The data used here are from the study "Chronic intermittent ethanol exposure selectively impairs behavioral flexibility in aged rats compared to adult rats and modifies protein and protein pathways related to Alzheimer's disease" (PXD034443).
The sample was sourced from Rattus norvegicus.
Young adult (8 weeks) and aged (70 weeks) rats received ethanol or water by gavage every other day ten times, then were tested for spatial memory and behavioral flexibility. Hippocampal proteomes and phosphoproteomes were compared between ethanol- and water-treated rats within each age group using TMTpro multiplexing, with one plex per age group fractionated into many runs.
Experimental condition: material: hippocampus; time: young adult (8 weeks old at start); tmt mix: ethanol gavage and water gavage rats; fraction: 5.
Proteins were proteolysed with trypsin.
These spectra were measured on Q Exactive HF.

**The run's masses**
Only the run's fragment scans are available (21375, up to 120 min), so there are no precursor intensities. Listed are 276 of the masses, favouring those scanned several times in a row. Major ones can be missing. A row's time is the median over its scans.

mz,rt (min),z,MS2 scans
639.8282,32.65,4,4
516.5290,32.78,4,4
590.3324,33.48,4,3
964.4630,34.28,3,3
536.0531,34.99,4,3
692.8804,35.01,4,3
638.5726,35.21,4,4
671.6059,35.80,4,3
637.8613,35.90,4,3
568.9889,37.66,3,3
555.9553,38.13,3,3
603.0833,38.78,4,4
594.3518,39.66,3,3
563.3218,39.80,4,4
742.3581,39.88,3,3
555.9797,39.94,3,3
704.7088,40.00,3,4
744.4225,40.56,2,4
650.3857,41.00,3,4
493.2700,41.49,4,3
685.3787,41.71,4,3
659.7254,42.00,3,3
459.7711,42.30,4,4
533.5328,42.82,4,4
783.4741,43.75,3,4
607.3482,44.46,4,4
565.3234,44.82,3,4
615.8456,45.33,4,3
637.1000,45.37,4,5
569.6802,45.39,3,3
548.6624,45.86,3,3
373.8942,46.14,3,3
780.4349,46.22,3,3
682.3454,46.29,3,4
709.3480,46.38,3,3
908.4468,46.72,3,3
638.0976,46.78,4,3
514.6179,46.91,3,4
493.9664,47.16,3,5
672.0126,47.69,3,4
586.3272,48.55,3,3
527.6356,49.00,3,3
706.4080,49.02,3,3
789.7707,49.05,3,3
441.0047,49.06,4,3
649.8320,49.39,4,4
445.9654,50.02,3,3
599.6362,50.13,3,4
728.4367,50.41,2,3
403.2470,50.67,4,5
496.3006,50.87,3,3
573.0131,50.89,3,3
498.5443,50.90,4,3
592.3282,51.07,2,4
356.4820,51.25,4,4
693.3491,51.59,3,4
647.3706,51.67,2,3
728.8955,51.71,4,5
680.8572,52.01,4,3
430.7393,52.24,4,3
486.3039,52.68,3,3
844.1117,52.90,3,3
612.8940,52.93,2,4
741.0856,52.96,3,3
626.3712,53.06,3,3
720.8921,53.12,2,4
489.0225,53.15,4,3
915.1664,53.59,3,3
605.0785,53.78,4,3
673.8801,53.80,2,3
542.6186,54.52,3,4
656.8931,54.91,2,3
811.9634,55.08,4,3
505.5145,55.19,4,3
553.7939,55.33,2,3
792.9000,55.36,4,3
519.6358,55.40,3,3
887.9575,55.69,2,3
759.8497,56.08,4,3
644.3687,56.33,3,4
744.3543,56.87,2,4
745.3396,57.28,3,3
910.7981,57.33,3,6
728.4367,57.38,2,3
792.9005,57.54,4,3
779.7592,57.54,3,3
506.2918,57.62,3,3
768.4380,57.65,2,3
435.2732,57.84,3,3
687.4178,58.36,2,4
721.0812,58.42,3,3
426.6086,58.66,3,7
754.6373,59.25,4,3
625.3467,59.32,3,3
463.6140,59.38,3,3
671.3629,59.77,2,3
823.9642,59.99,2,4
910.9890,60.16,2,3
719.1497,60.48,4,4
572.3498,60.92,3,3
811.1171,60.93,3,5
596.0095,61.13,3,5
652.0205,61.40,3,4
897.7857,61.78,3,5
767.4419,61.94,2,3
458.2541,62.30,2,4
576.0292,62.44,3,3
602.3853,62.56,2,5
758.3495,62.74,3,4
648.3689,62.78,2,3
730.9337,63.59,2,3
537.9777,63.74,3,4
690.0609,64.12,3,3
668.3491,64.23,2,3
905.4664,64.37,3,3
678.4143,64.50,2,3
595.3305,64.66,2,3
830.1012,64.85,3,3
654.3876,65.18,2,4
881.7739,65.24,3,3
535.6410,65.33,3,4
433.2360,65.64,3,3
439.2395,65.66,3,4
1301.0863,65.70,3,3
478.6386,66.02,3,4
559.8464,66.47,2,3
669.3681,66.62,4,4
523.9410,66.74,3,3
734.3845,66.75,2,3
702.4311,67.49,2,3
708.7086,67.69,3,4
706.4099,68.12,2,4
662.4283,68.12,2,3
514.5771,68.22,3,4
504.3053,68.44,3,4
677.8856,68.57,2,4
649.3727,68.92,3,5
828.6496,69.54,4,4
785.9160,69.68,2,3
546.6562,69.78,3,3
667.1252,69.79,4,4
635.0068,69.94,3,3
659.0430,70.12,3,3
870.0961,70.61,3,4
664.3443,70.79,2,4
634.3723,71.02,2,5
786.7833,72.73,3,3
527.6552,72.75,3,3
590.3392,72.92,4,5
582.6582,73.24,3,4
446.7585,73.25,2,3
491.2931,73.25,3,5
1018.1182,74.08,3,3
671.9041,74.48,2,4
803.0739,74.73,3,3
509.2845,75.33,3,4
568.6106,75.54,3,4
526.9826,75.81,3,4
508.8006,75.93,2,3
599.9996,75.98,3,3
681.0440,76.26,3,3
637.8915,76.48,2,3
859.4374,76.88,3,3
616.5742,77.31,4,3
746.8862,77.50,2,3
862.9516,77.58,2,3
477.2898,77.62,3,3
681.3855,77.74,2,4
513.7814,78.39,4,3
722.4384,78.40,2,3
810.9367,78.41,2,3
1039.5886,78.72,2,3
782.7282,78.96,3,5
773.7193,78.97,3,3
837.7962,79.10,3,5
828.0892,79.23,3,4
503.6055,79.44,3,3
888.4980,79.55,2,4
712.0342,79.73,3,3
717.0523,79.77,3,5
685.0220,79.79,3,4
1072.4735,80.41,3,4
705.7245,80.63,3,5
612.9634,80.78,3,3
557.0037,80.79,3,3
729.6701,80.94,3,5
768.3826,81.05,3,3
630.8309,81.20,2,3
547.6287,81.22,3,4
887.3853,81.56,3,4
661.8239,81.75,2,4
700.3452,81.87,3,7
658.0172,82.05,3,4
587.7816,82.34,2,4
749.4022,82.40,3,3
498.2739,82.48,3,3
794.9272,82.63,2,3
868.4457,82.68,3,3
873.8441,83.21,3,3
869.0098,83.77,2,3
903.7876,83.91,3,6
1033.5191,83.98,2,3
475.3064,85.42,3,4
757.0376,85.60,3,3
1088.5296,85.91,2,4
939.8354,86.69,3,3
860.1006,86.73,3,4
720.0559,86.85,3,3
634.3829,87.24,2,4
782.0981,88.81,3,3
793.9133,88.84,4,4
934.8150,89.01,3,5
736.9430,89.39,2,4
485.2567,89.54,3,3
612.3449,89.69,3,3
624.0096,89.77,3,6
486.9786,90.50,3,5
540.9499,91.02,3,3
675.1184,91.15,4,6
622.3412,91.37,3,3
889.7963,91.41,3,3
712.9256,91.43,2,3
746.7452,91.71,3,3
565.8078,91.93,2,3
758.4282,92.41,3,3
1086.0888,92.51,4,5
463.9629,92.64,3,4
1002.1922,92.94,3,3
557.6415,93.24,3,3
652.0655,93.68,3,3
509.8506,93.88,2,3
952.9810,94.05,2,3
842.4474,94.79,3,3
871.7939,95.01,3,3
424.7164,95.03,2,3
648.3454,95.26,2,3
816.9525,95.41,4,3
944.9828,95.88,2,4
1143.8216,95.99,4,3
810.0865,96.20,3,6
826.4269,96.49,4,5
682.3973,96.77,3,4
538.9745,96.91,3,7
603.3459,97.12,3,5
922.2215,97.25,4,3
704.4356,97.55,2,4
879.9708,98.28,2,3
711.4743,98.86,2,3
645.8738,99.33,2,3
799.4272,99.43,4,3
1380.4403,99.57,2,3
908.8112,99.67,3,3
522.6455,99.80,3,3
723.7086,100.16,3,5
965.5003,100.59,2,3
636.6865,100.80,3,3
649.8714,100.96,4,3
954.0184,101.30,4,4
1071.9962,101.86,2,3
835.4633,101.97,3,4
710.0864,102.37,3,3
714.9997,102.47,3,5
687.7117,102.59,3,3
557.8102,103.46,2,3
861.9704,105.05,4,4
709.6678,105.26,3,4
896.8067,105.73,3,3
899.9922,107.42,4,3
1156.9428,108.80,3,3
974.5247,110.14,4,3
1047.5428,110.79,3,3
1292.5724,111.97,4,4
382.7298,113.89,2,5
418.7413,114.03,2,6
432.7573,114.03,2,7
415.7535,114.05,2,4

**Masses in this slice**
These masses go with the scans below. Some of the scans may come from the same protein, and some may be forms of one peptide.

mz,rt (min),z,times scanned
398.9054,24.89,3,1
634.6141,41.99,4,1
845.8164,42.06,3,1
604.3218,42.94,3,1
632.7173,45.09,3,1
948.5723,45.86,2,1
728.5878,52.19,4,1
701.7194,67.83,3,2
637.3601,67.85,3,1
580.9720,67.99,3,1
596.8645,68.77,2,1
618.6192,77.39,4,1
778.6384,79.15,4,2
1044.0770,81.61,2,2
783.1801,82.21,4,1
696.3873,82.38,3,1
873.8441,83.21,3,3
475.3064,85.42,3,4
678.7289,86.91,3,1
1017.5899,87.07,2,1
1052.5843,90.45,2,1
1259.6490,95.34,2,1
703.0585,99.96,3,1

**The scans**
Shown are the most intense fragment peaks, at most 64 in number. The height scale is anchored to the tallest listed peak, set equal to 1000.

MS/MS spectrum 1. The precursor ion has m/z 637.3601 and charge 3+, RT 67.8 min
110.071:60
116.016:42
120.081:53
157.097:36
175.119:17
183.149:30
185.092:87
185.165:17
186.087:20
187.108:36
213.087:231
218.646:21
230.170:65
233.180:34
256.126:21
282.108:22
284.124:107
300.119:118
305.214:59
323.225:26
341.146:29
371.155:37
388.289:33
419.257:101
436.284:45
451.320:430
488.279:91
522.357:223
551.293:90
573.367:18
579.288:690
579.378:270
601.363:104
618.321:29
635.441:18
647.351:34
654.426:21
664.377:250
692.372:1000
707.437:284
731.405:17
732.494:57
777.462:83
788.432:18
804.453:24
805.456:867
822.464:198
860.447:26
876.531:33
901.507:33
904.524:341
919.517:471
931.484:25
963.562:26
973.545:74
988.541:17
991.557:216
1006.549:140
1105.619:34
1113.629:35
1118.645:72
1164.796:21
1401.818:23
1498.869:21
Assignments:
- y1 +K[TMTpro], 451.32
- y2 +A, 522.36
- y3 +G, 579.38
- y5 +AG, 707.44
- y6 +D, 822.46
- y7 +P, 919.52
- y8 +S, 1006.55
- y9 +V, 1105.62
- b1 +[TMTpro]-N, 419.26
- b2 +C[Carbamidomethyl], 579.29
- b3 +I, 692.37
- b4 +I, 805.46
- b5 +V, 904.52
- b6 +S, 991.56
- y6-H2O, 804.45
- y7-H2O, 901.51
- y8-H2O, 988.54
- b4-NH3, 788.43
- b6-H2O, 973.55
- a2, 551.29
- a3, 664.38
- a4, 777.46
- a5, 876.53
- a6, 963.56
- int. SP-CO, 157.10
- int. SP, 185.09
- int. AGG, 186.09
- int. VS, 187.11
- int. PD, 213.09
- int. SPD-H2O, 282.11
- int. PDA, 284.12
- int. SPD, 300.12
- int. PDAG, 341.15
- int. SPDA, 371.16
- cleaved tag, 305.21
Candidates:
1. [TMTpro]-NC[Carbamidomethyl]IIVSPDAGGAK[TMTpro] (0.99)

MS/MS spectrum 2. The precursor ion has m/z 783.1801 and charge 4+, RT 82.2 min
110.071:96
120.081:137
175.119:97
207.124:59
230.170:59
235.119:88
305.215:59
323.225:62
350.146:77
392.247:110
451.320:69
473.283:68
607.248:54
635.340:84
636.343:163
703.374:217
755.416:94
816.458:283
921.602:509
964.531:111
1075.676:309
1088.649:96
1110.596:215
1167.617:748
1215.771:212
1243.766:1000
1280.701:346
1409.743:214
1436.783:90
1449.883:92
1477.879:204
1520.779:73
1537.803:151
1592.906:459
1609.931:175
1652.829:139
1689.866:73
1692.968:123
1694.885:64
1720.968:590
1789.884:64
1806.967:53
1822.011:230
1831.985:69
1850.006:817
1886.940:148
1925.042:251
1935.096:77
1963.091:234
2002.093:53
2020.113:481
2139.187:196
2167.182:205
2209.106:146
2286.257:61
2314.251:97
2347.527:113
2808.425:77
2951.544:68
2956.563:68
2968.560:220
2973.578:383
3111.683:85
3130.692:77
Assignments:
- y1 +R, 175.12
- y4 +GLQ, 473.28
- y6 +ET, 703.37
- y7 +L, 816.46
- y9 +FF, 1110.60
- y10 +G, 1167.62
- y11 +L, 1280.70
- y12 +E, 1409.74
- y13 +Q, 1537.80
- y14 +D, 1652.83
- y15 +H, 1789.88
- y16 +P, 1886.94
- y20, 2209.11
- b1 +[TMTpro]-S, 392.25
- b3 +PK[TMTpro], 921.60
- b5 +PG, 1075.68
- b7 +PA, 1243.77
- b9 +PH, 1477.88
- b10 +D, 1592.91
- b11 +Q, 1720.97
- b12 +E, 1850.01
- b13 +L, 1963.09
- b14 +G, 2020.11
- b15 +F, 2167.18
- b16 +F, 2314.25
- y13-NH3, 1520.78
- b12-H2O, 1831.99
- b14-H2O, 2002.09
- a7, 1215.77
- a9, 1449.88
- a11, 1692.97
- a12, 1822.01
- a13, 1935.10
- a15, 2139.19
- a16, 2286.26
- int. PH-CO, 207.12
- int. PH, 235.12
- int. PHD, 350.15
- int. PHDQE, 607.25
- H immonium, 110.07
- F immonium, 120.08
- cleaved tag, 305.22
Candidates:
1. [TMTpro]-SPK[TMTpro]PGPAPHDQELGFFLETGLQR (0.99)

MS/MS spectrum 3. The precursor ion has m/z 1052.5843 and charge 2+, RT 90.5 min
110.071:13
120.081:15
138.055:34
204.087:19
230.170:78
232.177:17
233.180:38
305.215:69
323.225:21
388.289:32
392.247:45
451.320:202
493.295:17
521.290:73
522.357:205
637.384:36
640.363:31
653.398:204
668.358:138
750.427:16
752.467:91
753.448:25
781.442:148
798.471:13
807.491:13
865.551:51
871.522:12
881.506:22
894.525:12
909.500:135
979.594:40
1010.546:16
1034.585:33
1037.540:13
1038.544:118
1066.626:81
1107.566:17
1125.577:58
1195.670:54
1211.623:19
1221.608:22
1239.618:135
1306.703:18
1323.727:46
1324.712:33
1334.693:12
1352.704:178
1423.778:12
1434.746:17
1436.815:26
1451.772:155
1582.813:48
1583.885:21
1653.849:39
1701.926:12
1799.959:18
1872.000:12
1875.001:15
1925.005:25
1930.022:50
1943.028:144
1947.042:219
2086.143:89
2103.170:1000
Assignments:
- y1 +K[TMTpro], 451.32
- y2 +A, 522.36
- y3 +M, 653.40
- y4 +V, 752.47
- y5 +L, 865.55
- y6 +N, 979.59
- y7 +S, 1066.63
- y8 +E, 1195.67
- y9 +Q, 1323.73
- y10 +L, 1436.82
- y11 +F, 1583.89
- b1 +[TMTpro]-S, 392.25
- b2 +E, 521.29
- b3 +F, 668.36
- b4 +L, 781.44
- b5 +Q, 909.50
- b6 +E, 1038.54
- b7 +S, 1125.58
- b8 +N, 1239.62
- b9 +L, 1352.70
- b10 +V, 1451.77
- b11 +M, 1582.81
- b12 +A, 1653.85
- y9-NH3, 1306.70
- b7-H2O, 1107.57
- b8-H2O, 1221.61
- b9-H2O, 1334.69
- b10-NH3, 1434.75
- a2, 493.30
- a3, 640.36
- a4, 753.45
- a5, 881.51
- a6, 1010.55
- a8, 1211.62
- a9, 1324.71
- a10, 1423.78
- F immonium, 120.08
- cleaved tag, 305.22
Candidates:
1. [TMTpro]-SEFLQESNLVMAK[TMTpro] (0.99)

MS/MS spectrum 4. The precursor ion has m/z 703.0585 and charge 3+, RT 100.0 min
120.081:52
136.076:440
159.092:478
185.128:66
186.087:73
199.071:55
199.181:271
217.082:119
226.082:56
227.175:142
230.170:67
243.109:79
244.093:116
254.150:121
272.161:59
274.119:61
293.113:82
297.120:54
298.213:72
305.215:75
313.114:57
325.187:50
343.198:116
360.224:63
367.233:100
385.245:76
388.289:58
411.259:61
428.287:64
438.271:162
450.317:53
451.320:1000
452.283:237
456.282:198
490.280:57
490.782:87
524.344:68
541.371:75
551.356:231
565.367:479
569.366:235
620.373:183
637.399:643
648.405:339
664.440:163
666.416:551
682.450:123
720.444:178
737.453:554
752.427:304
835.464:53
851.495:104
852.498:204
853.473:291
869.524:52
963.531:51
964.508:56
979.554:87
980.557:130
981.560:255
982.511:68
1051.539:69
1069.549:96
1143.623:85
Assignments:
- y1 +K[TMTpro], 451.32
- y2 +W, 637.40
- y3 +D, 752.43
- y4 +T, 853.47
- y5 +E, 982.51
- y6 +S, 1069.55
- b2 +IL, 227.18
- b4 +GT, 385.25
- b6 +LA, 569.37
- b7 +L, 682.45
- y2-NH3, 620.37
- y4-H2O, 835.46
- y5-H2O, 964.51
- y6-H2O, 1051.54
- b4-H2O, 367.23
- b6-H2O, 551.36
- b7-H2O, 664.44
- a2, 199.18
- a6, 541.37
- int. LA, 185.13
- int. SE-H2O, 199.07
- int. SE, 217.08
- int. DQ, 244.09
- int. LGT-H2O, 254.15
- int. LGT, 272.16
- int. LAL, 298.21
- int. GTLA, 343.20
- W immonium, 159.09
- cleaved tag, 305.22
Candidates:
1. ILGTLALIDQSETDWK[TMTpro] (0.90)
2. ILGTALLIDQSETDWK[TMTpro] (0.10)
These differ by one swap of neighbours.

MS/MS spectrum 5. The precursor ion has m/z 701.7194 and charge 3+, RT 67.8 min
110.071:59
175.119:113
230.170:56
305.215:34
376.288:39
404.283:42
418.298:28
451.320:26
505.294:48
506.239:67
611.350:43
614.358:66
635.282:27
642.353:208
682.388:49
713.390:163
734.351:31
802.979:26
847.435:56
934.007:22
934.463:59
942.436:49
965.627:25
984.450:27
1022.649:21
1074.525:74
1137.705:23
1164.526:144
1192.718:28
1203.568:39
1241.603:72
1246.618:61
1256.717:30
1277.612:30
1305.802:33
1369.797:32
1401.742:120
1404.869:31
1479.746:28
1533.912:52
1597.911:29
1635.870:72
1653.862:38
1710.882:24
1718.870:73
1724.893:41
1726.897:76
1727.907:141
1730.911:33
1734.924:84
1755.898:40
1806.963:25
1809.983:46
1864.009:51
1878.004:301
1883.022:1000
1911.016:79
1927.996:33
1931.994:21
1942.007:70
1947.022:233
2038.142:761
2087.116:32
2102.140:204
Assignments:
- y1 +R, 175.12
- y4 +AME, 506.24
- y5 +E, 635.28
- y6 +V, 734.35
- y7 +I, 847.44
- y8 +S, 934.46
- b1 +[TMTpro]-V, 404.28
- b3 +K[TMTpro]E, 965.63
- b4 +G, 1022.65
- b6 +M[Oxidation]S, 1256.72
- b7 +I, 1369.80
- b9 +VE, 1597.91
- y10-CH4SO, 1074.53
- y11-CH4SO, 1203.57
- y12-CH4SO, 1635.87
- b6-CH4SO, 1192.72
- b7-CH4SO, 1305.80
- b8-CH4SO, 1404.87
- b9-CH4SO, 1533.91
- b12-H2O, 1911.02
- a1, 376.29
- cleaved tag, 305.22
Candidates:
1. [TMTpro]-VK[TMTpro]EGM[Oxidation]SIVEAMER (0.90)

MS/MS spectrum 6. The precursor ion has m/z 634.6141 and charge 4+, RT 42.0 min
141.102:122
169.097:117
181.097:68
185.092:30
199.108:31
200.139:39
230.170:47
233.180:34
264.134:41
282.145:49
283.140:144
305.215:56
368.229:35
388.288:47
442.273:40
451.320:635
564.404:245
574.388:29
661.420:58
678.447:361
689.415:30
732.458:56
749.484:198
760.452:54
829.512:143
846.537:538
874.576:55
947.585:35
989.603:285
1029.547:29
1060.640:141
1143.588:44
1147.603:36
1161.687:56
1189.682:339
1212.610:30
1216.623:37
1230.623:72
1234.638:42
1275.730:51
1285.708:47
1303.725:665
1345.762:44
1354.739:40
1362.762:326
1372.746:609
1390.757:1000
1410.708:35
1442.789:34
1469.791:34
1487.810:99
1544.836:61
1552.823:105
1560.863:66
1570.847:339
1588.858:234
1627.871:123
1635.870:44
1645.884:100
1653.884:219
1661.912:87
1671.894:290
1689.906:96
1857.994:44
Assignments:
- y1 +K[TMTpro], 451.32
- y2 +L, 564.40
- y3 +N, 678.45
- y4 +A, 749.48
- y5 +P, 846.54
- y6 +T, 947.59
- b1 +[TMTpro]-H, 442.27
- b2 +K[TMTpro], 874.58
- b3 +D, 989.60
- b4 +A, 1060.64
- b5 +E, 1189.68
- b6 +N, 1303.73
- b7 +S, 1390.76
- b8 +P, 1487.81
- b9 +T, 1588.86
- b10 +T, 1689.91
- b12 +PA, 1857.99
- y3-NH3, 661.42
- y4-NH3, 732.46
- y5-NH3, 829.51
- b6-H2O, 1285.71
- b7-H2O, 1372.75
- b8-H2O, 1469.79
- b9-H2O, 1570.85
- b10-H2O, 1671.89
- a5, 1161.69
- a6, 1275.73
- a7, 1362.76
- a9, 1560.86
- a10, 1661.91
- int. PA-CO, 141.10
- int. PA, 169.10
- int. PT-H2O, 181.10
- int. SP, 185.09
- int. PT, 199.11
- int. PAN, 283.14
- cleaved tag, 305.22
Candidates:
1. [TMTpro]-HK[TMTpro]DAENSPTTPANLK[TMTpro] (0.99)

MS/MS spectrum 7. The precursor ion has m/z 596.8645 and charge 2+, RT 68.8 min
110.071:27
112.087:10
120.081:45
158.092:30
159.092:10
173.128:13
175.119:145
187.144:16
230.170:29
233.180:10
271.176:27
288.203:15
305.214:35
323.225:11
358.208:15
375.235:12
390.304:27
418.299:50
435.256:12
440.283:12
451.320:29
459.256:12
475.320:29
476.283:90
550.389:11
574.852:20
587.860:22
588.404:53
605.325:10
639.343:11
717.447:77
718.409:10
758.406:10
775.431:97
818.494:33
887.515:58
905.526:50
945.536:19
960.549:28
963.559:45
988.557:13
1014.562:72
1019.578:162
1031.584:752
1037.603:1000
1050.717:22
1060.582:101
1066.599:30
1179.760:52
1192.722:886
Assignments:
- y1 +R, 175.12
- y2 +L, 288.20
- y3 +S, 375.24
- y4 +T, 476.28
- y5 +E, 605.33
- y6 +L, 718.41
- y7 +G, 775.43
- b1 +[TMTpro]-I, 418.30
- b2 +G, 475.32
- b3 +L, 588.40
- b4 +E, 717.45
- b5 +T, 818.49
- b6 +S, 905.53
- y1-NH3, 158.09
- y2-NH3, 271.18
- y3-NH3, 358.21
- y4-NH3, 459.26
- y7-NH3, 758.41
- b6-H2O, 887.52
- a1, 390.30
- precursor-H2O²⁺, 587.86
- precursor, 1192.72
- R-NH3 immonium, 112.09
- cleaved tag, 305.21
Candidates:
1. [TMTpro]-IGLETSLR (0.99)

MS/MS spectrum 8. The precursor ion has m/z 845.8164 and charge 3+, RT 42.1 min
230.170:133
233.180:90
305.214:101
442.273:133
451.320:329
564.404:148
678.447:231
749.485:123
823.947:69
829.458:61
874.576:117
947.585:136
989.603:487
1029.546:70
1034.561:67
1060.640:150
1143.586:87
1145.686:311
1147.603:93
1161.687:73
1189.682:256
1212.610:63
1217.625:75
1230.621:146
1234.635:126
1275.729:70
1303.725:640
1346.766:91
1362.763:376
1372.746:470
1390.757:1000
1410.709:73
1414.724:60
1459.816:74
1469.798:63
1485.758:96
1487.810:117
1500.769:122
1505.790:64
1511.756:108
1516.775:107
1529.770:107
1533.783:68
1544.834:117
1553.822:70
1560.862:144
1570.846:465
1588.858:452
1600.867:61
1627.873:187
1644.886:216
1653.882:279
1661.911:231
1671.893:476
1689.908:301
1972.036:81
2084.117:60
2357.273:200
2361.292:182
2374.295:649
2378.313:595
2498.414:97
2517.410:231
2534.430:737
Same neutral mass as scan 6, at another charge and at about the same time. Shared peaks include scan 6's b8, b9, b10, y1, y2, y3, y4 and y6.
Assignments:
- y1 +K[TMTpro], 451.32
- y2 +L, 564.40
- y3 +N, 678.45
- y4 +A, 749.49
- y6 +TP, 947.59
- y8 +PT, 1145.69
- y10 +NS, 1346.77
- b1 +[TMTpro]-H, 442.27
- b2 +K[TMTpro], 874.58
- b3 +D, 989.60
- b4 +A, 1060.64
- b5 +E, 1189.68
- b6 +N, 1303.73
- b7 +S, 1390.76
- b8 +P, 1487.81
- b9 +T, 1588.86
- b10 +T, 1689.91
- b13 +PAN, 1972.04
- b7-H2O, 1372.75
- b8-H2O, 1469.80
- b9-H2O, 1570.85
- b10-H2O, 1671.89
- b14-NH3²⁺, 1034.56
- a5, 1161.69
- a6, 1275.73
- a7, 1362.76
- a8, 1459.82
- a9, 1560.86
- a10, 1661.91
- cleaved tag, 305.21
Candidates:
1. [TMTpro]-HK[TMTpro]DAENSPTTPANLK[TMTpro] (0.99)

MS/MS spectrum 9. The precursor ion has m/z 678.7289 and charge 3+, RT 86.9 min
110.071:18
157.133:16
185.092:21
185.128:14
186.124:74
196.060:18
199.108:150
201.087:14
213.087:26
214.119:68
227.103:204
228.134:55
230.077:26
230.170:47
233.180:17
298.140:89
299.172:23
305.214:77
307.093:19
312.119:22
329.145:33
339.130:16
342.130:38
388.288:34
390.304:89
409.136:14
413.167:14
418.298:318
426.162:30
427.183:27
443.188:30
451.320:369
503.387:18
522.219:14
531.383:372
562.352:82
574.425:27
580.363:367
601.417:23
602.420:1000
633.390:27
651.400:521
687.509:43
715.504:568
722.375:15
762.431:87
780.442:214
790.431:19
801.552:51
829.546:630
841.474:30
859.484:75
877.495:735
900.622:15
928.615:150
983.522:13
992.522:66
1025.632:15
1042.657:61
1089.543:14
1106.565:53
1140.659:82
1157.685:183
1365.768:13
Assignments:
- y1 +K[TMTpro], 451.32
- y2 +E, 580.36
- y3 +A, 651.40
- y4 +E, 780.44
- y5 +P, 877.50
- y6 +D, 992.52
- y7 +N, 1106.57
- b1 +[TMTpro]-I, 418.30
- b2 +I, 531.38
- b3 +A, 602.42
- b4 +I, 715.50
- b5 +N, 829.55
- b6 +V, 928.62
- b7 +N, 1042.66
- b8 +D, 1157.69
- y2-H2O, 562.35
- y3-H2O, 633.39
- y4-H2O, 762.43
- y5-H2O, 859.48
- y7-NH3, 1089.54
- b7-NH3, 1025.63
- b8-NH3, 1140.66
- b10-H2O, 1365.77
- a1, 390.30
- a2, 503.39
- a3, 574.43
- a4, 687.51
- a5, 801.55
- a6, 900.62
- int. IA-CO, 157.13
- int. DP-CO, 185.09
- int. IA, 185.13
- int. NV-CO, 186.12
- int. PE-CO, 199.11
- int. EA, 201.09
- int. DP, 213.09
- int. NV, 214.12
- int. PE, 227.10
- int. IN, 228.13
- int. ND, 230.08
- int. PEA, 298.14
- int. AIN, 299.17
- int. VND, 329.15
- int. DPE, 342.13
- int. DPEA, 413.17
- int. PEAE, 427.18
- int. NVND, 443.19
- cleaved tag, 305.21
Candidates:
1. [TMTpro]-IIAINVNDPEAEK[TMTpro] (0.99)

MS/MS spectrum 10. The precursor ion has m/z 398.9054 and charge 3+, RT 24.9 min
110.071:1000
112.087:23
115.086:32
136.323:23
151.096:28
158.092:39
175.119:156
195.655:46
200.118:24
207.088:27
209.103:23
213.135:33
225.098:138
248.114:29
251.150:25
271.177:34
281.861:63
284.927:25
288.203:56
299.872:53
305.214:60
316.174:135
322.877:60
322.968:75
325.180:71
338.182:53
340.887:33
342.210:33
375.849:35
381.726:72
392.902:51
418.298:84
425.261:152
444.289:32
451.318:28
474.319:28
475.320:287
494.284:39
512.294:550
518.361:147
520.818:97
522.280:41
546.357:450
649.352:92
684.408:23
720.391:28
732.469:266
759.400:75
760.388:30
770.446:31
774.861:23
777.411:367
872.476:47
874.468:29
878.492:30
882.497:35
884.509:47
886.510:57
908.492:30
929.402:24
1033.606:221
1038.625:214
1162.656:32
Assignments:
- y1 +R, 175.12
- y2 +I, 288.20
- y3 +H, 425.26
- y3²⁺, 213.14
- y4 +S, 512.29
- y5 +H, 649.35
- y5²⁺, 325.18
- y6 +A, 720.39
- y7 +G, 777.41
- b1 +[TMTpro]-I, 418.30
- b2 +G, 475.32
- b3 +A, 546.36
- b4²⁺ +H, 342.21
- b5 +S, 770.45
- y1-NH3, 158.09
- y2-NH3, 271.18
- y4-H2O, 494.28
- y5-H2O²⁺, 316.17
- y7-H2O, 759.40
- y7-NH3, 760.39
- a3, 518.36
- precursor-H2O³⁺, 392.90
- int. HS-H2O, 207.09
- int. AH, 209.10
- int. HS, 225.10
- int. HI, 251.15
- int. SHI, 338.18
- H immonium, 110.07
- R-NH3 immonium, 112.09
- cleaved tag, 305.21
Candidates:
1. [TMTpro]-IGAHSHIR (0.99)

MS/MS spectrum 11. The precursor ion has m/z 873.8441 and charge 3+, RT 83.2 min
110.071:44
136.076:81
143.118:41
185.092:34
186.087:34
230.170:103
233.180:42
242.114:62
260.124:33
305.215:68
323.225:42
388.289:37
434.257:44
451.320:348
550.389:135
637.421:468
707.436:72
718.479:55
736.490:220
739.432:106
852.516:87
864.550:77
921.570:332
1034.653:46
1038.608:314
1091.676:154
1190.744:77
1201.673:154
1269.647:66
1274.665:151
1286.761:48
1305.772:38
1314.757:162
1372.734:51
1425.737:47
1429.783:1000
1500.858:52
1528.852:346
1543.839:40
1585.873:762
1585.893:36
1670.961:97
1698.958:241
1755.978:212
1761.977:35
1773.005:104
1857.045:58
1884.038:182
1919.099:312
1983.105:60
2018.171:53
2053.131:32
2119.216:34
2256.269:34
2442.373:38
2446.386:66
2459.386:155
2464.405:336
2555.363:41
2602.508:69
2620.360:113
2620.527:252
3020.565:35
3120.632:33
Assignments:
- y1 +K[TMTpro], 451.32
- y2 +V, 550.39
- y3 +S, 637.42
- y4 +V, 736.49
- y5 +Q, 864.55
- y6 +G, 921.57
- y7 +I, 1034.65
- y8 +G, 1091.68
- y9 +V, 1190.74
- y10 +D, 1305.77
- b1 +[TMTpro]-E, 434.26
- b4 +K[TMTpro]GD, 1038.61
- b5 +Y, 1201.67
- b6 +L, 1314.76
- b7 +D, 1429.78
- b8 +V, 1528.85
- b9 +G, 1585.87
- b10 +I, 1698.96
- b11 +G, 1755.98
- b12 +Q, 1884.04
- b13 +V, 1983.11
- y4-H2O, 718.48
- a6, 1286.76
- a8, 1500.86
- a10, 1670.96
- int. GQ, 186.09
- Y immonium, 136.08
- cleaved tag, 305.22
Candidates:
1. [TMTpro]-EK[TMTpro]GDYLDVGIGQVSVK[TMTpro] (0.99)

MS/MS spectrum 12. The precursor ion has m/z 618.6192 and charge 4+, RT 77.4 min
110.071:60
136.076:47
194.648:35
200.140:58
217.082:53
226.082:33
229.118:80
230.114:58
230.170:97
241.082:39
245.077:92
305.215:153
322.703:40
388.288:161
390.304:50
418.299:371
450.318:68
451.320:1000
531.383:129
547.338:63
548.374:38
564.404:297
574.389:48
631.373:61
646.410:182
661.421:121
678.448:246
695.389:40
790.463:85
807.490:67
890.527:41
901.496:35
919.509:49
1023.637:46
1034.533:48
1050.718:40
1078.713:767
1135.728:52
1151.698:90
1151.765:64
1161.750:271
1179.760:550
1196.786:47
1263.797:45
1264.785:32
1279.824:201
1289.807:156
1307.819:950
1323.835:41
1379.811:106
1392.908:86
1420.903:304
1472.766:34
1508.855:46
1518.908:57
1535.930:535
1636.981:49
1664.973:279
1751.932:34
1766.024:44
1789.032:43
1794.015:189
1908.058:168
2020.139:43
Assignments:
- y1 +K[TMTpro], 451.32
- y2 +L, 564.40
- y3 +N, 678.45
- y4 +E, 807.49
- b1 +[TMTpro]-I, 418.30
- b2 +I, 531.38
- b3 +D, 646.41
- b4 +K[TMTpro], 1078.71
- b5 +T, 1179.76
- b6 +Q, 1307.82
- b7 +L, 1420.90
- b8 +D, 1535.93
- b9 +E, 1664.97
- b10 +E, 1794.02
- b11 +N, 1908.06
- y3-NH3, 661.42
- y4-NH3, 790.46
- y5-NH3, 919.51
- y6-NH3, 1034.53
- b5-H2O, 1161.75
- b6-H2O, 1289.81
- b8-NH3, 1518.91
- a1, 390.30
- a4, 1050.72
- a5, 1151.77
- a6, 1279.82
- a7, 1392.91
- a9, 1636.98
- a10, 1766.02
- int. DE-CO, 217.08
- int. ID, 229.12
- int. TQ, 230.11
- int. DE, 245.08
- cleaved tag, 305.22
Candidates:
1. [TMTpro]-IIDK[TMTpro]TQLDEENLK[TMTpro] (0.99)

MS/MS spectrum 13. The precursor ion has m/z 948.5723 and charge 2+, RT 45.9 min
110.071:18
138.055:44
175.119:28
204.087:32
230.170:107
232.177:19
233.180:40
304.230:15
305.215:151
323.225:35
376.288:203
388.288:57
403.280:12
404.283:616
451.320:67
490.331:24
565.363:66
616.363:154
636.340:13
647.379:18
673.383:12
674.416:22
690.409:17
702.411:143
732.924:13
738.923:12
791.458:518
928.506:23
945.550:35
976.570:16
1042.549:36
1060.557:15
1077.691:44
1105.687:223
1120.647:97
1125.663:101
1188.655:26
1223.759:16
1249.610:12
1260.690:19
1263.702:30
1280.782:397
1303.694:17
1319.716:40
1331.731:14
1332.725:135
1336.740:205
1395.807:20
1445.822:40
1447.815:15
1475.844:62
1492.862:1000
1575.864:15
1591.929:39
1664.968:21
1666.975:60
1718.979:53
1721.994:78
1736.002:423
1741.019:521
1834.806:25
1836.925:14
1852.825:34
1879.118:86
Assignments:
- y1 +K[TMTpro], 451.32
- y2 +N, 565.36
- y4 +PE, 791.46
- y5 +K[TMTpro], 1223.76
- y6 +G, 1280.78
- y7 +D, 1395.81
- y8 +P, 1492.86
- b1 +[TMTpro]-V, 404.28
- b3 +PD, 616.36
- b4 +G, 673.38
- b5 +K[TMTpro], 1105.69
- b8 +PEN, 1445.82
- y8-NH3, 1475.84
- a1, 376.29
- a5, 1077.69
- int. GK[TMTpro], 490.33
- int. PDGK[TMTpro], 702.41
- int. PDGK[TMTpro]PE, 928.51
- cleaved tag, 305.22
Candidates:
1. [TMTpro]-VPDGK[TMTpro]PENK[TMTpro] (0.99)

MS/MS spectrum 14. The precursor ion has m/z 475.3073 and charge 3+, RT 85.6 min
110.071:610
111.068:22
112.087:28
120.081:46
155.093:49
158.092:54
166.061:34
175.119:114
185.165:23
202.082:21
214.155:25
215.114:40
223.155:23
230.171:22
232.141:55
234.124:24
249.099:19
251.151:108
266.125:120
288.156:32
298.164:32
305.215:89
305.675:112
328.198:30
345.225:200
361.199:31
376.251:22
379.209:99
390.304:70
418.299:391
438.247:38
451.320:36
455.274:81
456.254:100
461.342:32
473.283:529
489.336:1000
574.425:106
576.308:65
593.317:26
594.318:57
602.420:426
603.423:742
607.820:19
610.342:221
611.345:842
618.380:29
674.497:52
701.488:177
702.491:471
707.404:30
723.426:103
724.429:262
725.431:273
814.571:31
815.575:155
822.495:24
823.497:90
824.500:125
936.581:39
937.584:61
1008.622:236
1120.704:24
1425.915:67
Assignments:
- y1 +R, 175.12
- y2 +G, 232.14
- y3 +L, 345.23
- y4 +Q, 473.28
- y5 +H, 610.34
- y5²⁺, 305.68
- y6 +L, 723.43
- y7 +V, 822.50
- b1 +[TMTpro]-L, 418.30
- b2 +A, 489.34
- b3 +L, 602.42
- b4 +V, 701.49
- b5 +L, 814.57
- y1-NH3, 158.09
- y2-NH3, 215.11
- y3-NH3, 328.20
- y4-H2O, 455.27
- y4-NH3, 456.25
- y5-NH3, 593.32
- a1, 390.30
- a2, 461.34
- a3, 574.43
- int. LH-CO, 223.16
- int. LH, 251.15
- int. HQ, 266.13
- int. LHQ, 379.21
- H immonium, 110.07
- R-NH3 immonium, 112.09
- cleaved tag, 305.22
Candidates:
1. [TMTpro]-LALVLHQLGR (0.99)

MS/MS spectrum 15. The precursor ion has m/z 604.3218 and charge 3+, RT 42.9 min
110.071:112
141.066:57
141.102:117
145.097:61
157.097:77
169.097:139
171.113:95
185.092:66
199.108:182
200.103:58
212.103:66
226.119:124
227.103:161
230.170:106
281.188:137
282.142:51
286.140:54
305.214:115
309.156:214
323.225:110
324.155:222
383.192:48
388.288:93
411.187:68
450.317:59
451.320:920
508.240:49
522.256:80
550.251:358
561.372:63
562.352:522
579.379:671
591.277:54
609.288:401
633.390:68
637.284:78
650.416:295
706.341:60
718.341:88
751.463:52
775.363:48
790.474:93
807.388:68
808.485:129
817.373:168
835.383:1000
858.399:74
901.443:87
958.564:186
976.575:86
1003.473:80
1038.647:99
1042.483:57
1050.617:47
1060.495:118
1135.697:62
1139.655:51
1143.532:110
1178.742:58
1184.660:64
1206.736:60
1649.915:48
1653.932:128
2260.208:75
Assignments:
- y1 +K[TMTpro], 451.32
- y2 +Q, 579.38
- y3 +A, 650.42
- y4 +T, 751.46
- y5 +G, 808.49
- y7 +PA, 976.58
- b2 +TP, 199.11
- b3 +S, 286.14
- b4 +P, 383.19
- b6 +PE, 609.29
- b7 +P, 706.34
- b8 +E, 835.38
- b10 +PA, 1003.47
- b11 +G, 1060.50
- y2-H2O, 561.37
- y2-NH3, 562.35
- y3-NH3, 633.39
- y5-H2O, 790.47
- y7-H2O, 958.56
- y9-H2O, 1184.66
- b6-H2O, 591.28
- b8-H2O, 817.37
- b11-H2O, 1042.48
- b12-H2O, 1143.53
- a2, 171.11
- a8, 807.39
- int. PA-CO, 141.10
- int. PS-CO, 157.10
- int. PA, 169.10
- int. PS, 185.09
- int. AQ, 200.10
- int. PAG, 226.12
- int. PE, 227.10
- int. PPE, 324.16
- int. SPPE, 411.19
- int. PSPPE, 508.24
- int. PPEPE, 550.25
- cleaved tag, 305.21
Candidates:
1. TPSPPEPEPAGTAQK[TMTpro] (0.98)

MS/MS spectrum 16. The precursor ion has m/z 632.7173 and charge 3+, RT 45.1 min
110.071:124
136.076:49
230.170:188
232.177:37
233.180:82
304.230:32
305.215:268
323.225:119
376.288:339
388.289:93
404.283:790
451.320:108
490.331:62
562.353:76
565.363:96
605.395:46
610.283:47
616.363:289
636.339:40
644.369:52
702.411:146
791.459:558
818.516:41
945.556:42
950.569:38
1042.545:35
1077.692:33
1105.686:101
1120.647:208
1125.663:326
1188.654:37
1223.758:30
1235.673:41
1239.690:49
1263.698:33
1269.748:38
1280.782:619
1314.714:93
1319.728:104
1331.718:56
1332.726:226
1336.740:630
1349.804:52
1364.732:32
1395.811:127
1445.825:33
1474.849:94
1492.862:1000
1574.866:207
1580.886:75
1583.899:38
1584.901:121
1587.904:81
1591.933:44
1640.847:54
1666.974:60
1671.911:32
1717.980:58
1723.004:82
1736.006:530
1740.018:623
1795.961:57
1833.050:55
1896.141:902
Same neutral mass as scan 13, at another charge. The peaks in common include that scan's b8, y1, y2, y4, y5, y6, y7 and y8.
Assignments:
- y1 +K[TMTpro], 451.32
- y2 +N, 565.36
- y4 +PE, 791.46
- y5 +K[TMTpro], 1223.76
- y6 +G, 1280.78
- y7 +D, 1395.81
- y8 +P, 1492.86
- b1 +[TMTpro]-V, 404.28
- b3 +PD, 616.36
- b5 +GK[TMTpro], 1105.69
- b8 +PEN, 1445.83
- y8-H2O, 1474.85
- a1, 376.29
- a5, 1077.69
- precursor, 1896.14
- int. PDGK[TMTpro], 702.41
- cleaved tag, 305.22
Candidates:
1. [TMTpro]-VPDGK[TMTpro]PENK[TMTpro] (0.99)

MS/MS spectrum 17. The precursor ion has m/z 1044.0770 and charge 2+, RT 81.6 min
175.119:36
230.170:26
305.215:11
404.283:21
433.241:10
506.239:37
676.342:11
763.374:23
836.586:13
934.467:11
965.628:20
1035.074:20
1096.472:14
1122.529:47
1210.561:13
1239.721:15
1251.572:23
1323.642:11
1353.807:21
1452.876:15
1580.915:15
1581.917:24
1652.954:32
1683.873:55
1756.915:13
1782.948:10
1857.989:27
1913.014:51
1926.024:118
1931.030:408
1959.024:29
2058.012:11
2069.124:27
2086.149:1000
Compared with scan 5, this peptide measures about 16.00 Da lighter. The peaks in common include scan 5's b1, b3, y1, y4 and y8. Shifted by that mass: that scan's b7 to 1353.81, b9 to 1581.92.
Assignments:
- y1 +R, 175.12
- y4 +AME, 506.24
- y8, 934.47
- y10 +GM, 1122.53
- y11 +E, 1251.57
- y12 +K[TMTpro], 1683.87
- b1 +[TMTpro]-V, 404.28
- b2 +K[TMTpro], 836.59
- b3 +E, 965.63
- b7, 1353.81
- b8 +V, 1452.88
- b9 +E, 1581.92
- b10 +A, 1652.95
- precursor-H2O²⁺, 1035.07
- cleaved tag, 305.22
Candidates:
1. [TMTpro]-VK[TMTpro]EGMSIVEAMER (0.99)

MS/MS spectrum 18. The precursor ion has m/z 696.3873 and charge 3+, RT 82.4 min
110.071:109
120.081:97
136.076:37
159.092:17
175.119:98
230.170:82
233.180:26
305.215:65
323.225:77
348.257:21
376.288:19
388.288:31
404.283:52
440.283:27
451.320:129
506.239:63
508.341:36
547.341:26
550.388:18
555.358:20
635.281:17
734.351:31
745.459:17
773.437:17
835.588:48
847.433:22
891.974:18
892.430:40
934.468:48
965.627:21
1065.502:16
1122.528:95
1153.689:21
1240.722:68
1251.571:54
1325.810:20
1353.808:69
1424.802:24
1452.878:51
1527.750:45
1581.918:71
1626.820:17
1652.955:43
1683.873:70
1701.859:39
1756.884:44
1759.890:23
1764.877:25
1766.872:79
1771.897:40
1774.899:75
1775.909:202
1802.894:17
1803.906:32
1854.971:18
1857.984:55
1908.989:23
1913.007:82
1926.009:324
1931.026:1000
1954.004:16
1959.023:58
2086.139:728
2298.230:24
Same neutral mass as scan 17, at another charge. The peaks in common include scan 17's b9, b10, y1, y4, y8, y10, y11 and y12.
Assignments:
- y1 +R, 175.12
- y4 +AME, 506.24
- y5 +E, 635.28
- y6 +V, 734.35
- y7 +I, 847.43
- y8 +S, 934.47
- y9 +M, 1065.50
- y10 +G, 1122.53
- y11 +E, 1251.57
- y12 +K[TMTpro], 1683.87
- b1 +[TMTpro]-V, 404.28
- b3 +K[TMTpro]E, 965.63
- b5 +GM, 1153.69
- b6 +S, 1240.72
- b7 +I, 1353.81
- b8 +V, 1452.88
- b9 +E, 1581.92
- b10 +A, 1652.96
- a1, 376.29
- a7, 1325.81
- cleaved tag, 305.22
Candidates:
1. [TMTpro]-VK[TMTpro]EGMSIVEAMER (0.99)

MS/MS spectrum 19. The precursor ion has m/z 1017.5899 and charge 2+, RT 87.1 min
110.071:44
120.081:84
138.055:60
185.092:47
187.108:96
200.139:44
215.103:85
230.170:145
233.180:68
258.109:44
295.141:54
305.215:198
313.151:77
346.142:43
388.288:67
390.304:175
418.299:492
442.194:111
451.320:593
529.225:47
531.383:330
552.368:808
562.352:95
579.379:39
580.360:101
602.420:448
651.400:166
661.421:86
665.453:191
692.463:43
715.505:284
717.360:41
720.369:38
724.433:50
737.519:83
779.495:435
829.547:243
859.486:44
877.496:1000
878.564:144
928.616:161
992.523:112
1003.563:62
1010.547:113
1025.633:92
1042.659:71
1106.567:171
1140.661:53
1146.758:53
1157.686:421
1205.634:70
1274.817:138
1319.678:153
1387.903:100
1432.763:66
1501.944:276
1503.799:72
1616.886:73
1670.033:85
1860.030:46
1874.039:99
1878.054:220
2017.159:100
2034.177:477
The same neutral mass as scan 9, in a different charge state and at about the same time. The peaks in common include that scan's b7, b8, y1, y2, y3, y5, y6 and y7.
Assignments:
- y1 +K[TMTpro], 451.32
- y2 +E, 580.36
- y3 +A, 651.40
- y5 +PE, 877.50
- y6 +D, 992.52
- y7 +N, 1106.57
- y8 +V, 1205.63
- y9 +N, 1319.68
- y10 +I, 1432.76
- y11 +A, 1503.80
- y12 +I, 1616.89
- b1 +[TMTpro]-I, 418.30
- b2 +I, 531.38
- b3 +A, 602.42
- b4 +I, 715.51
- b5 +N, 829.55
- b6 +V, 928.62
- b7 +N, 1042.66
- b8 +D, 1157.69
- y2-H2O, 562.35
- y5-H2O, 859.49
- b7-NH3, 1025.63
- b8-NH3, 1140.66
- a1, 390.30
- precursor, 2034.18
- cleaved tag, 305.22
Candidates:
1. [TMTpro]-IIAINVNDPEAEK[TMTpro] (0.99)

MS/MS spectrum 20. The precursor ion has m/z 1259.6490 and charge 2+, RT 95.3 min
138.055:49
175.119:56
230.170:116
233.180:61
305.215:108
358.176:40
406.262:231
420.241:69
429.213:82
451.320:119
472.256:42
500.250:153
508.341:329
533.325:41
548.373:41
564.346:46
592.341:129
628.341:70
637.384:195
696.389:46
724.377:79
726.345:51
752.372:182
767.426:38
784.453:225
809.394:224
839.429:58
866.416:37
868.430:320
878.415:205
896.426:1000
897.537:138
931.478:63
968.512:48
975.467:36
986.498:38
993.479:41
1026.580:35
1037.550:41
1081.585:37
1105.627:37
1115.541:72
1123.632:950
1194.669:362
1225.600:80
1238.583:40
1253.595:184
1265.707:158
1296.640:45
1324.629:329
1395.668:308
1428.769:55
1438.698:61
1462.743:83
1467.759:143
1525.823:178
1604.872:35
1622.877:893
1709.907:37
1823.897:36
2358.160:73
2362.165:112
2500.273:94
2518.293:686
Assignments:
- y1 +K[TMTpro], 451.32
- y2 +G, 508.34
- y3 +E, 637.38
- y4 +F, 784.45
- y5 +L, 897.54
- y6 +E, 1026.58
- y7 +P, 1123.63
- y8 +A, 1194.67
- y9 +A, 1265.71
- y10 +Y, 1428.77
- y11 +P, 1525.82
- y12 +P, 1622.88
- y13 +S, 1709.91
- b1 +[TMTpro]-T, 406.26
- b2 +W, 592.34
- b3 +C[Carbamidomethyl], 752.37
- b4 +G, 809.39
- b5 +S, 896.43
- b6 +P, 993.48
- b8 +PY, 1253.60
- b9 +A, 1324.63
- b10 +A, 1395.67
- y4-NH3, 767.43
- y7-H2O, 1105.63
- y12-H2O, 1604.87
- b5-H2O, 878.42
- b6-H2O, 975.47
- a2, 564.35
- a3, 724.38
- a5, 868.43
- a8, 1225.60
- a9, 1296.64
- precursor, 2518.29
- int. PPY, 358.18
- int. PPYA, 429.21
- int. PPYAA, 500.25
- cleaved tag, 305.22
Candidates:
1. [TMTpro]-TWC[Carbamidomethyl]GSPPYAAPELFEGK[TMTpro] (0.99)

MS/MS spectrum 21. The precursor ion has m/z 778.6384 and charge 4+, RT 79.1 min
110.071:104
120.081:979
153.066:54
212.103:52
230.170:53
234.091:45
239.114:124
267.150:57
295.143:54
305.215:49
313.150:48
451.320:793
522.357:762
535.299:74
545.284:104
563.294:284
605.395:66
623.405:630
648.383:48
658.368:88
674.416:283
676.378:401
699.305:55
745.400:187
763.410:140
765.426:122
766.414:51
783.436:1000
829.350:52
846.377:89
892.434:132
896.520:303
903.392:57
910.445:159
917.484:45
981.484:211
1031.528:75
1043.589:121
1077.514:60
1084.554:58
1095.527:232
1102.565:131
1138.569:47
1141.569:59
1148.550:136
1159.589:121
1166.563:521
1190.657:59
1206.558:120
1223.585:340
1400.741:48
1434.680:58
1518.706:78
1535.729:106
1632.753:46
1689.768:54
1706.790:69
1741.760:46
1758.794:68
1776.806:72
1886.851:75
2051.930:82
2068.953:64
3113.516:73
Assignments:
- y1 +K[TMTpro], 451.32
- y2 +A, 522.36
- y3 +T, 623.41
- y4 +C[Carbamidomethyl], 783.44
- y5 +I, 896.52
- y6 +F, 1043.59
- y7 +F, 1190.66
- b2 +HT, 239.11
- b6, 563.29
- b7 +L, 676.38
- b8 +S, 763.41
- b9 +M[Oxidation], 910.45
- b10 +A, 981.48
- b11 +N, 1095.53
- b12 +A, 1166.56
- b13 +G, 1223.59
- b15 +PN, 1434.68
- b16 +T, 1535.73
- b18 +NG, 1706.79
- b21 +SQF, 2068.95
- y3-H2O, 605.40
- y4-H2O, 765.43
- y4-NH3, 766.41
- b6-H2O, 545.28
- b7-H2O, 658.37
- b8-H2O, 745.40
- b9-H2O, 892.43
- b10-CH4SO, 917.48
- b11-CH4SO, 1031.53
- b11-H2O, 1077.51
- b12-CH4SO, 1102.57
- b12-H2O, 1148.55
- b13-CH4SO, 1159.59
- b13-NH3, 1206.56
- b16-NH3, 1518.71
- b17-NH3, 1632.75
- b18-NH3, 1689.77
- b19-NH3, 1776.81
- b21-NH3, 2051.93
- a6, 535.30
- a7, 648.38
- a12, 1138.57
- int. PN, 212.10
- int. FF-CO, 267.15
- int. FF, 295.14
- int. PNT, 313.15
- H immonium, 110.07
- F immonium, 120.08
- cleaved tag, 305.22
Candidates:
1. HTGPGILSM[Oxidation]ANAGPNTNGSQFFIC[Carbamidomethyl]TAK[TMTpro] (0.99)

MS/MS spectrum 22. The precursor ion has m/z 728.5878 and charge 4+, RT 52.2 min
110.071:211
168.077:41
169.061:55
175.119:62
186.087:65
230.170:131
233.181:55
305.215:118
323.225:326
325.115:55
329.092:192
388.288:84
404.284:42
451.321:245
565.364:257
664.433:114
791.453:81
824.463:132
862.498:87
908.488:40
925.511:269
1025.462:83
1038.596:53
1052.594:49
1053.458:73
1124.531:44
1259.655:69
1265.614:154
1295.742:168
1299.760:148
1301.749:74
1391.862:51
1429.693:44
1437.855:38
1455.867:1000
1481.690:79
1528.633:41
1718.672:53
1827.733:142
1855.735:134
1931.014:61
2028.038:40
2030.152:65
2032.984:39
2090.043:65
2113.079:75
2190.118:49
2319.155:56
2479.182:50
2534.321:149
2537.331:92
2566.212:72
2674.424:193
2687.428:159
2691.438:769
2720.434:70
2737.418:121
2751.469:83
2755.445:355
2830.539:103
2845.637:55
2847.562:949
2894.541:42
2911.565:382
Assignments:
- y1 +K[TMTpro], 451.32
- y2 +N, 565.36
- y3 +V, 664.43
- y4 +C[Carbamidomethyl], 824.46
- y5 +T, 925.51
- y6 +I, 1038.60
- y5-NH3, 908.49
- b12-H2O, 1718.67
- b13-H2O, 1855.74
- H immonium, 110.07
- cleaved tag, 305.22
Candidates:
1. [TMTpro]-QGC[Carbamidomethyl]SC[Carbamidomethyl]EVC[Carbamidomethyl]GFSC[Carbamidomethyl]HITC[Carbamidomethyl]VNK[TMTpro] (0.90)

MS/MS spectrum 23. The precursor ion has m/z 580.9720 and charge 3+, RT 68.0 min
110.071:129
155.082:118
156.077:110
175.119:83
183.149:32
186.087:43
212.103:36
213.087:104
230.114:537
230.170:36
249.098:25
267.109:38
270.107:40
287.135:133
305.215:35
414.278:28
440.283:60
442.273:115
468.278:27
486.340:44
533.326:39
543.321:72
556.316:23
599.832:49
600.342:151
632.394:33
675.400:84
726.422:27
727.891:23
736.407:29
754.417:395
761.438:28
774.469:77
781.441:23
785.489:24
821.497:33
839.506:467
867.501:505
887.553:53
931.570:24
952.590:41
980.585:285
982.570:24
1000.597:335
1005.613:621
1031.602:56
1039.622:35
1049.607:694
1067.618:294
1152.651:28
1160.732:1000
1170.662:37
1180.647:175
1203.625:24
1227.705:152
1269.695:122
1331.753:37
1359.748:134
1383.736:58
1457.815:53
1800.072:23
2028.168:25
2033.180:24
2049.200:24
Assignments:
- y2 +PN, 230.11
- y3 +G, 287.14
- b1 +[TMTpro]-H, 442.27
- b2 +T, 543.32
- b3 +G, 600.34
- b5 +PG, 754.42
- b6 +I, 867.50
- b7 +L, 980.59
- b8 +S, 1067.62
- b9²⁺ +M, 599.83
- b10 +A, 1269.70
- b11 +N, 1383.74
- b12²⁺ +A, 727.89
- y2-H2O, 212.10
- y2-NH3, 213.09
- y3-NH3, 270.11
- b5-H2O, 736.41
- b8-H2O, 1049.61
- b9-H2O, 1180.65
- a1, 414.28
- a5, 726.42
- a6, 839.51
- a7, 952.59
- a8, 1039.62
- int. GP, 155.08
- int. AN, 186.09
- H immonium, 110.07
- cleaved tag, 305.22
Candidates:
1. [TMTpro]-HTGPGILSMANAGPN (0.99)

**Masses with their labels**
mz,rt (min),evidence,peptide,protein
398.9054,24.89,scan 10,[TMTpro]-IGAHSHIR,Ruvbl2
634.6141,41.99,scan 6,[TMTpro]-HK[TMTpro]DAENSPTTPANLK[TMTpro],Bcas1 (or a close relative)
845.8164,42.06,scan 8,[TMTpro]-HK[TMTpro]DAENSPTTPANLK[TMTpro],Bcas1 (or a close relative)
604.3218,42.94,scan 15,TPSPPEPEPAGTAQK[TMTpro],Bcas1 (or a close relative)
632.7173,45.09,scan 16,[TMTpro]-VPDGK[TMTpro]PENK[TMTpro],Ppa2
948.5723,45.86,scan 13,[TMTpro]-VPDGK[TMTpro]PENK[TMTpro],Ppa2
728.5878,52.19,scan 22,[TMTpro]-QGC[Carbamidomethyl]SC[Carbamidomethyl]EVC[Carbamidomethyl]GFSC[Carbamidomethyl]HITC[Carbamidomethyl]VNK[TMTpro],Cdc42bpa
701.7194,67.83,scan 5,[TMTpro]-VK[TMTpro]EGM[Oxidation]SIVEAMER,Ppia
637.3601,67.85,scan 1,[TMTpro]-NC[Carbamidomethyl]IIVSPDAGGAK[TMTpro],Prps2
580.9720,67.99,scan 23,[TMTpro]-HTGPGILSMANAGPN,Ppia
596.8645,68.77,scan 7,[TMTpro]-IGLETSLR,Ruvbl2
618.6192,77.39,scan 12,[TMTpro]-IIDK[TMTpro]TQLDEENLK[TMTpro],Sik3
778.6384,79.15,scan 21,HTGPGILSM[Oxidation]ANAGPNTNGSQFFIC[Carbamidomethyl]TAK[TMTpro],Ppia
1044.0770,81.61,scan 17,[TMTpro]-VK[TMTpro]EGMSIVEAMER,Ppia
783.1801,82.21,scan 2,[TMTpro]-SPK[TMTpro]PGPAPHDQELGFFLETGLQR,Ttc7b
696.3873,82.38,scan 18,[TMTpro]-VK[TMTpro]EGMSIVEAMER,Ppia
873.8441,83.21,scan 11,[TMTpro]-EK[TMTpro]GDYLDVGIGQVSVK[TMTpro],Ddhd2
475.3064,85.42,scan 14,[TMTpro]-LALVLHQLGR,Ttc7b
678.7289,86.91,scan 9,[TMTpro]-IIAINVNDPEAEK[TMTpro],Ppa2
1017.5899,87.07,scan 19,[TMTpro]-IIAINVNDPEAEK[TMTpro],Ppa2
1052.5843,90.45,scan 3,[TMTpro]-SEFLQESNLVMAK[TMTpro],Ttc7b
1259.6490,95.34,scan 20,[TMTpro]-TWC[Carbamidomethyl]GSPPYAAPELFEGK[TMTpro],Sik3
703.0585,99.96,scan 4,ILGTLALIDQSETDWK[TMTpro],Ppa2

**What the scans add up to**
- Scans 2, 3 and 14: 3 peptides of Tetratricopeptide repeat protein 7B (Ttc7b, A0A8I6A7F1). These scans cover residues 93-105, 202-224 and 841-850 of its 914 residues.
- Scans 4, 9, 13, 16 and 19: 3 peptides of inorganic diphosphatase (Ppa2, D4A830). These scans cover residues 183-211 and 238-246 of its 329 residues.
- Scans 5, 17, 18, 21 and 23: 3 peptides of Peptidyl-prolyl cis-trans isomerase A (Ppia, P10111). These scans cover residues 92-118 and 132-144 of its 164 residues.
- Scans 6, 8 and 15: 2 peptides of Isoform 3 of Breast carcinoma-amplified sequence 1 homolog (Bcas1, Q3ZB98-3). These scans cover residues 353-367 and 447-461 of its 556 residues. Each could also come from a close relative.
- Scans 7 and 10: 2 peptides of RuvB-like helicase (Ruvbl2, Q4QQS4). These scans cover residues 22-29 and 393-400 of its 463 residues.
- Scans 12 and 20: 2 peptides of Serine/threonine-protein kinase SIK3 (Sik3, M0RD40). These scans cover residues 96-108 and 221-237 of its 1369 residues.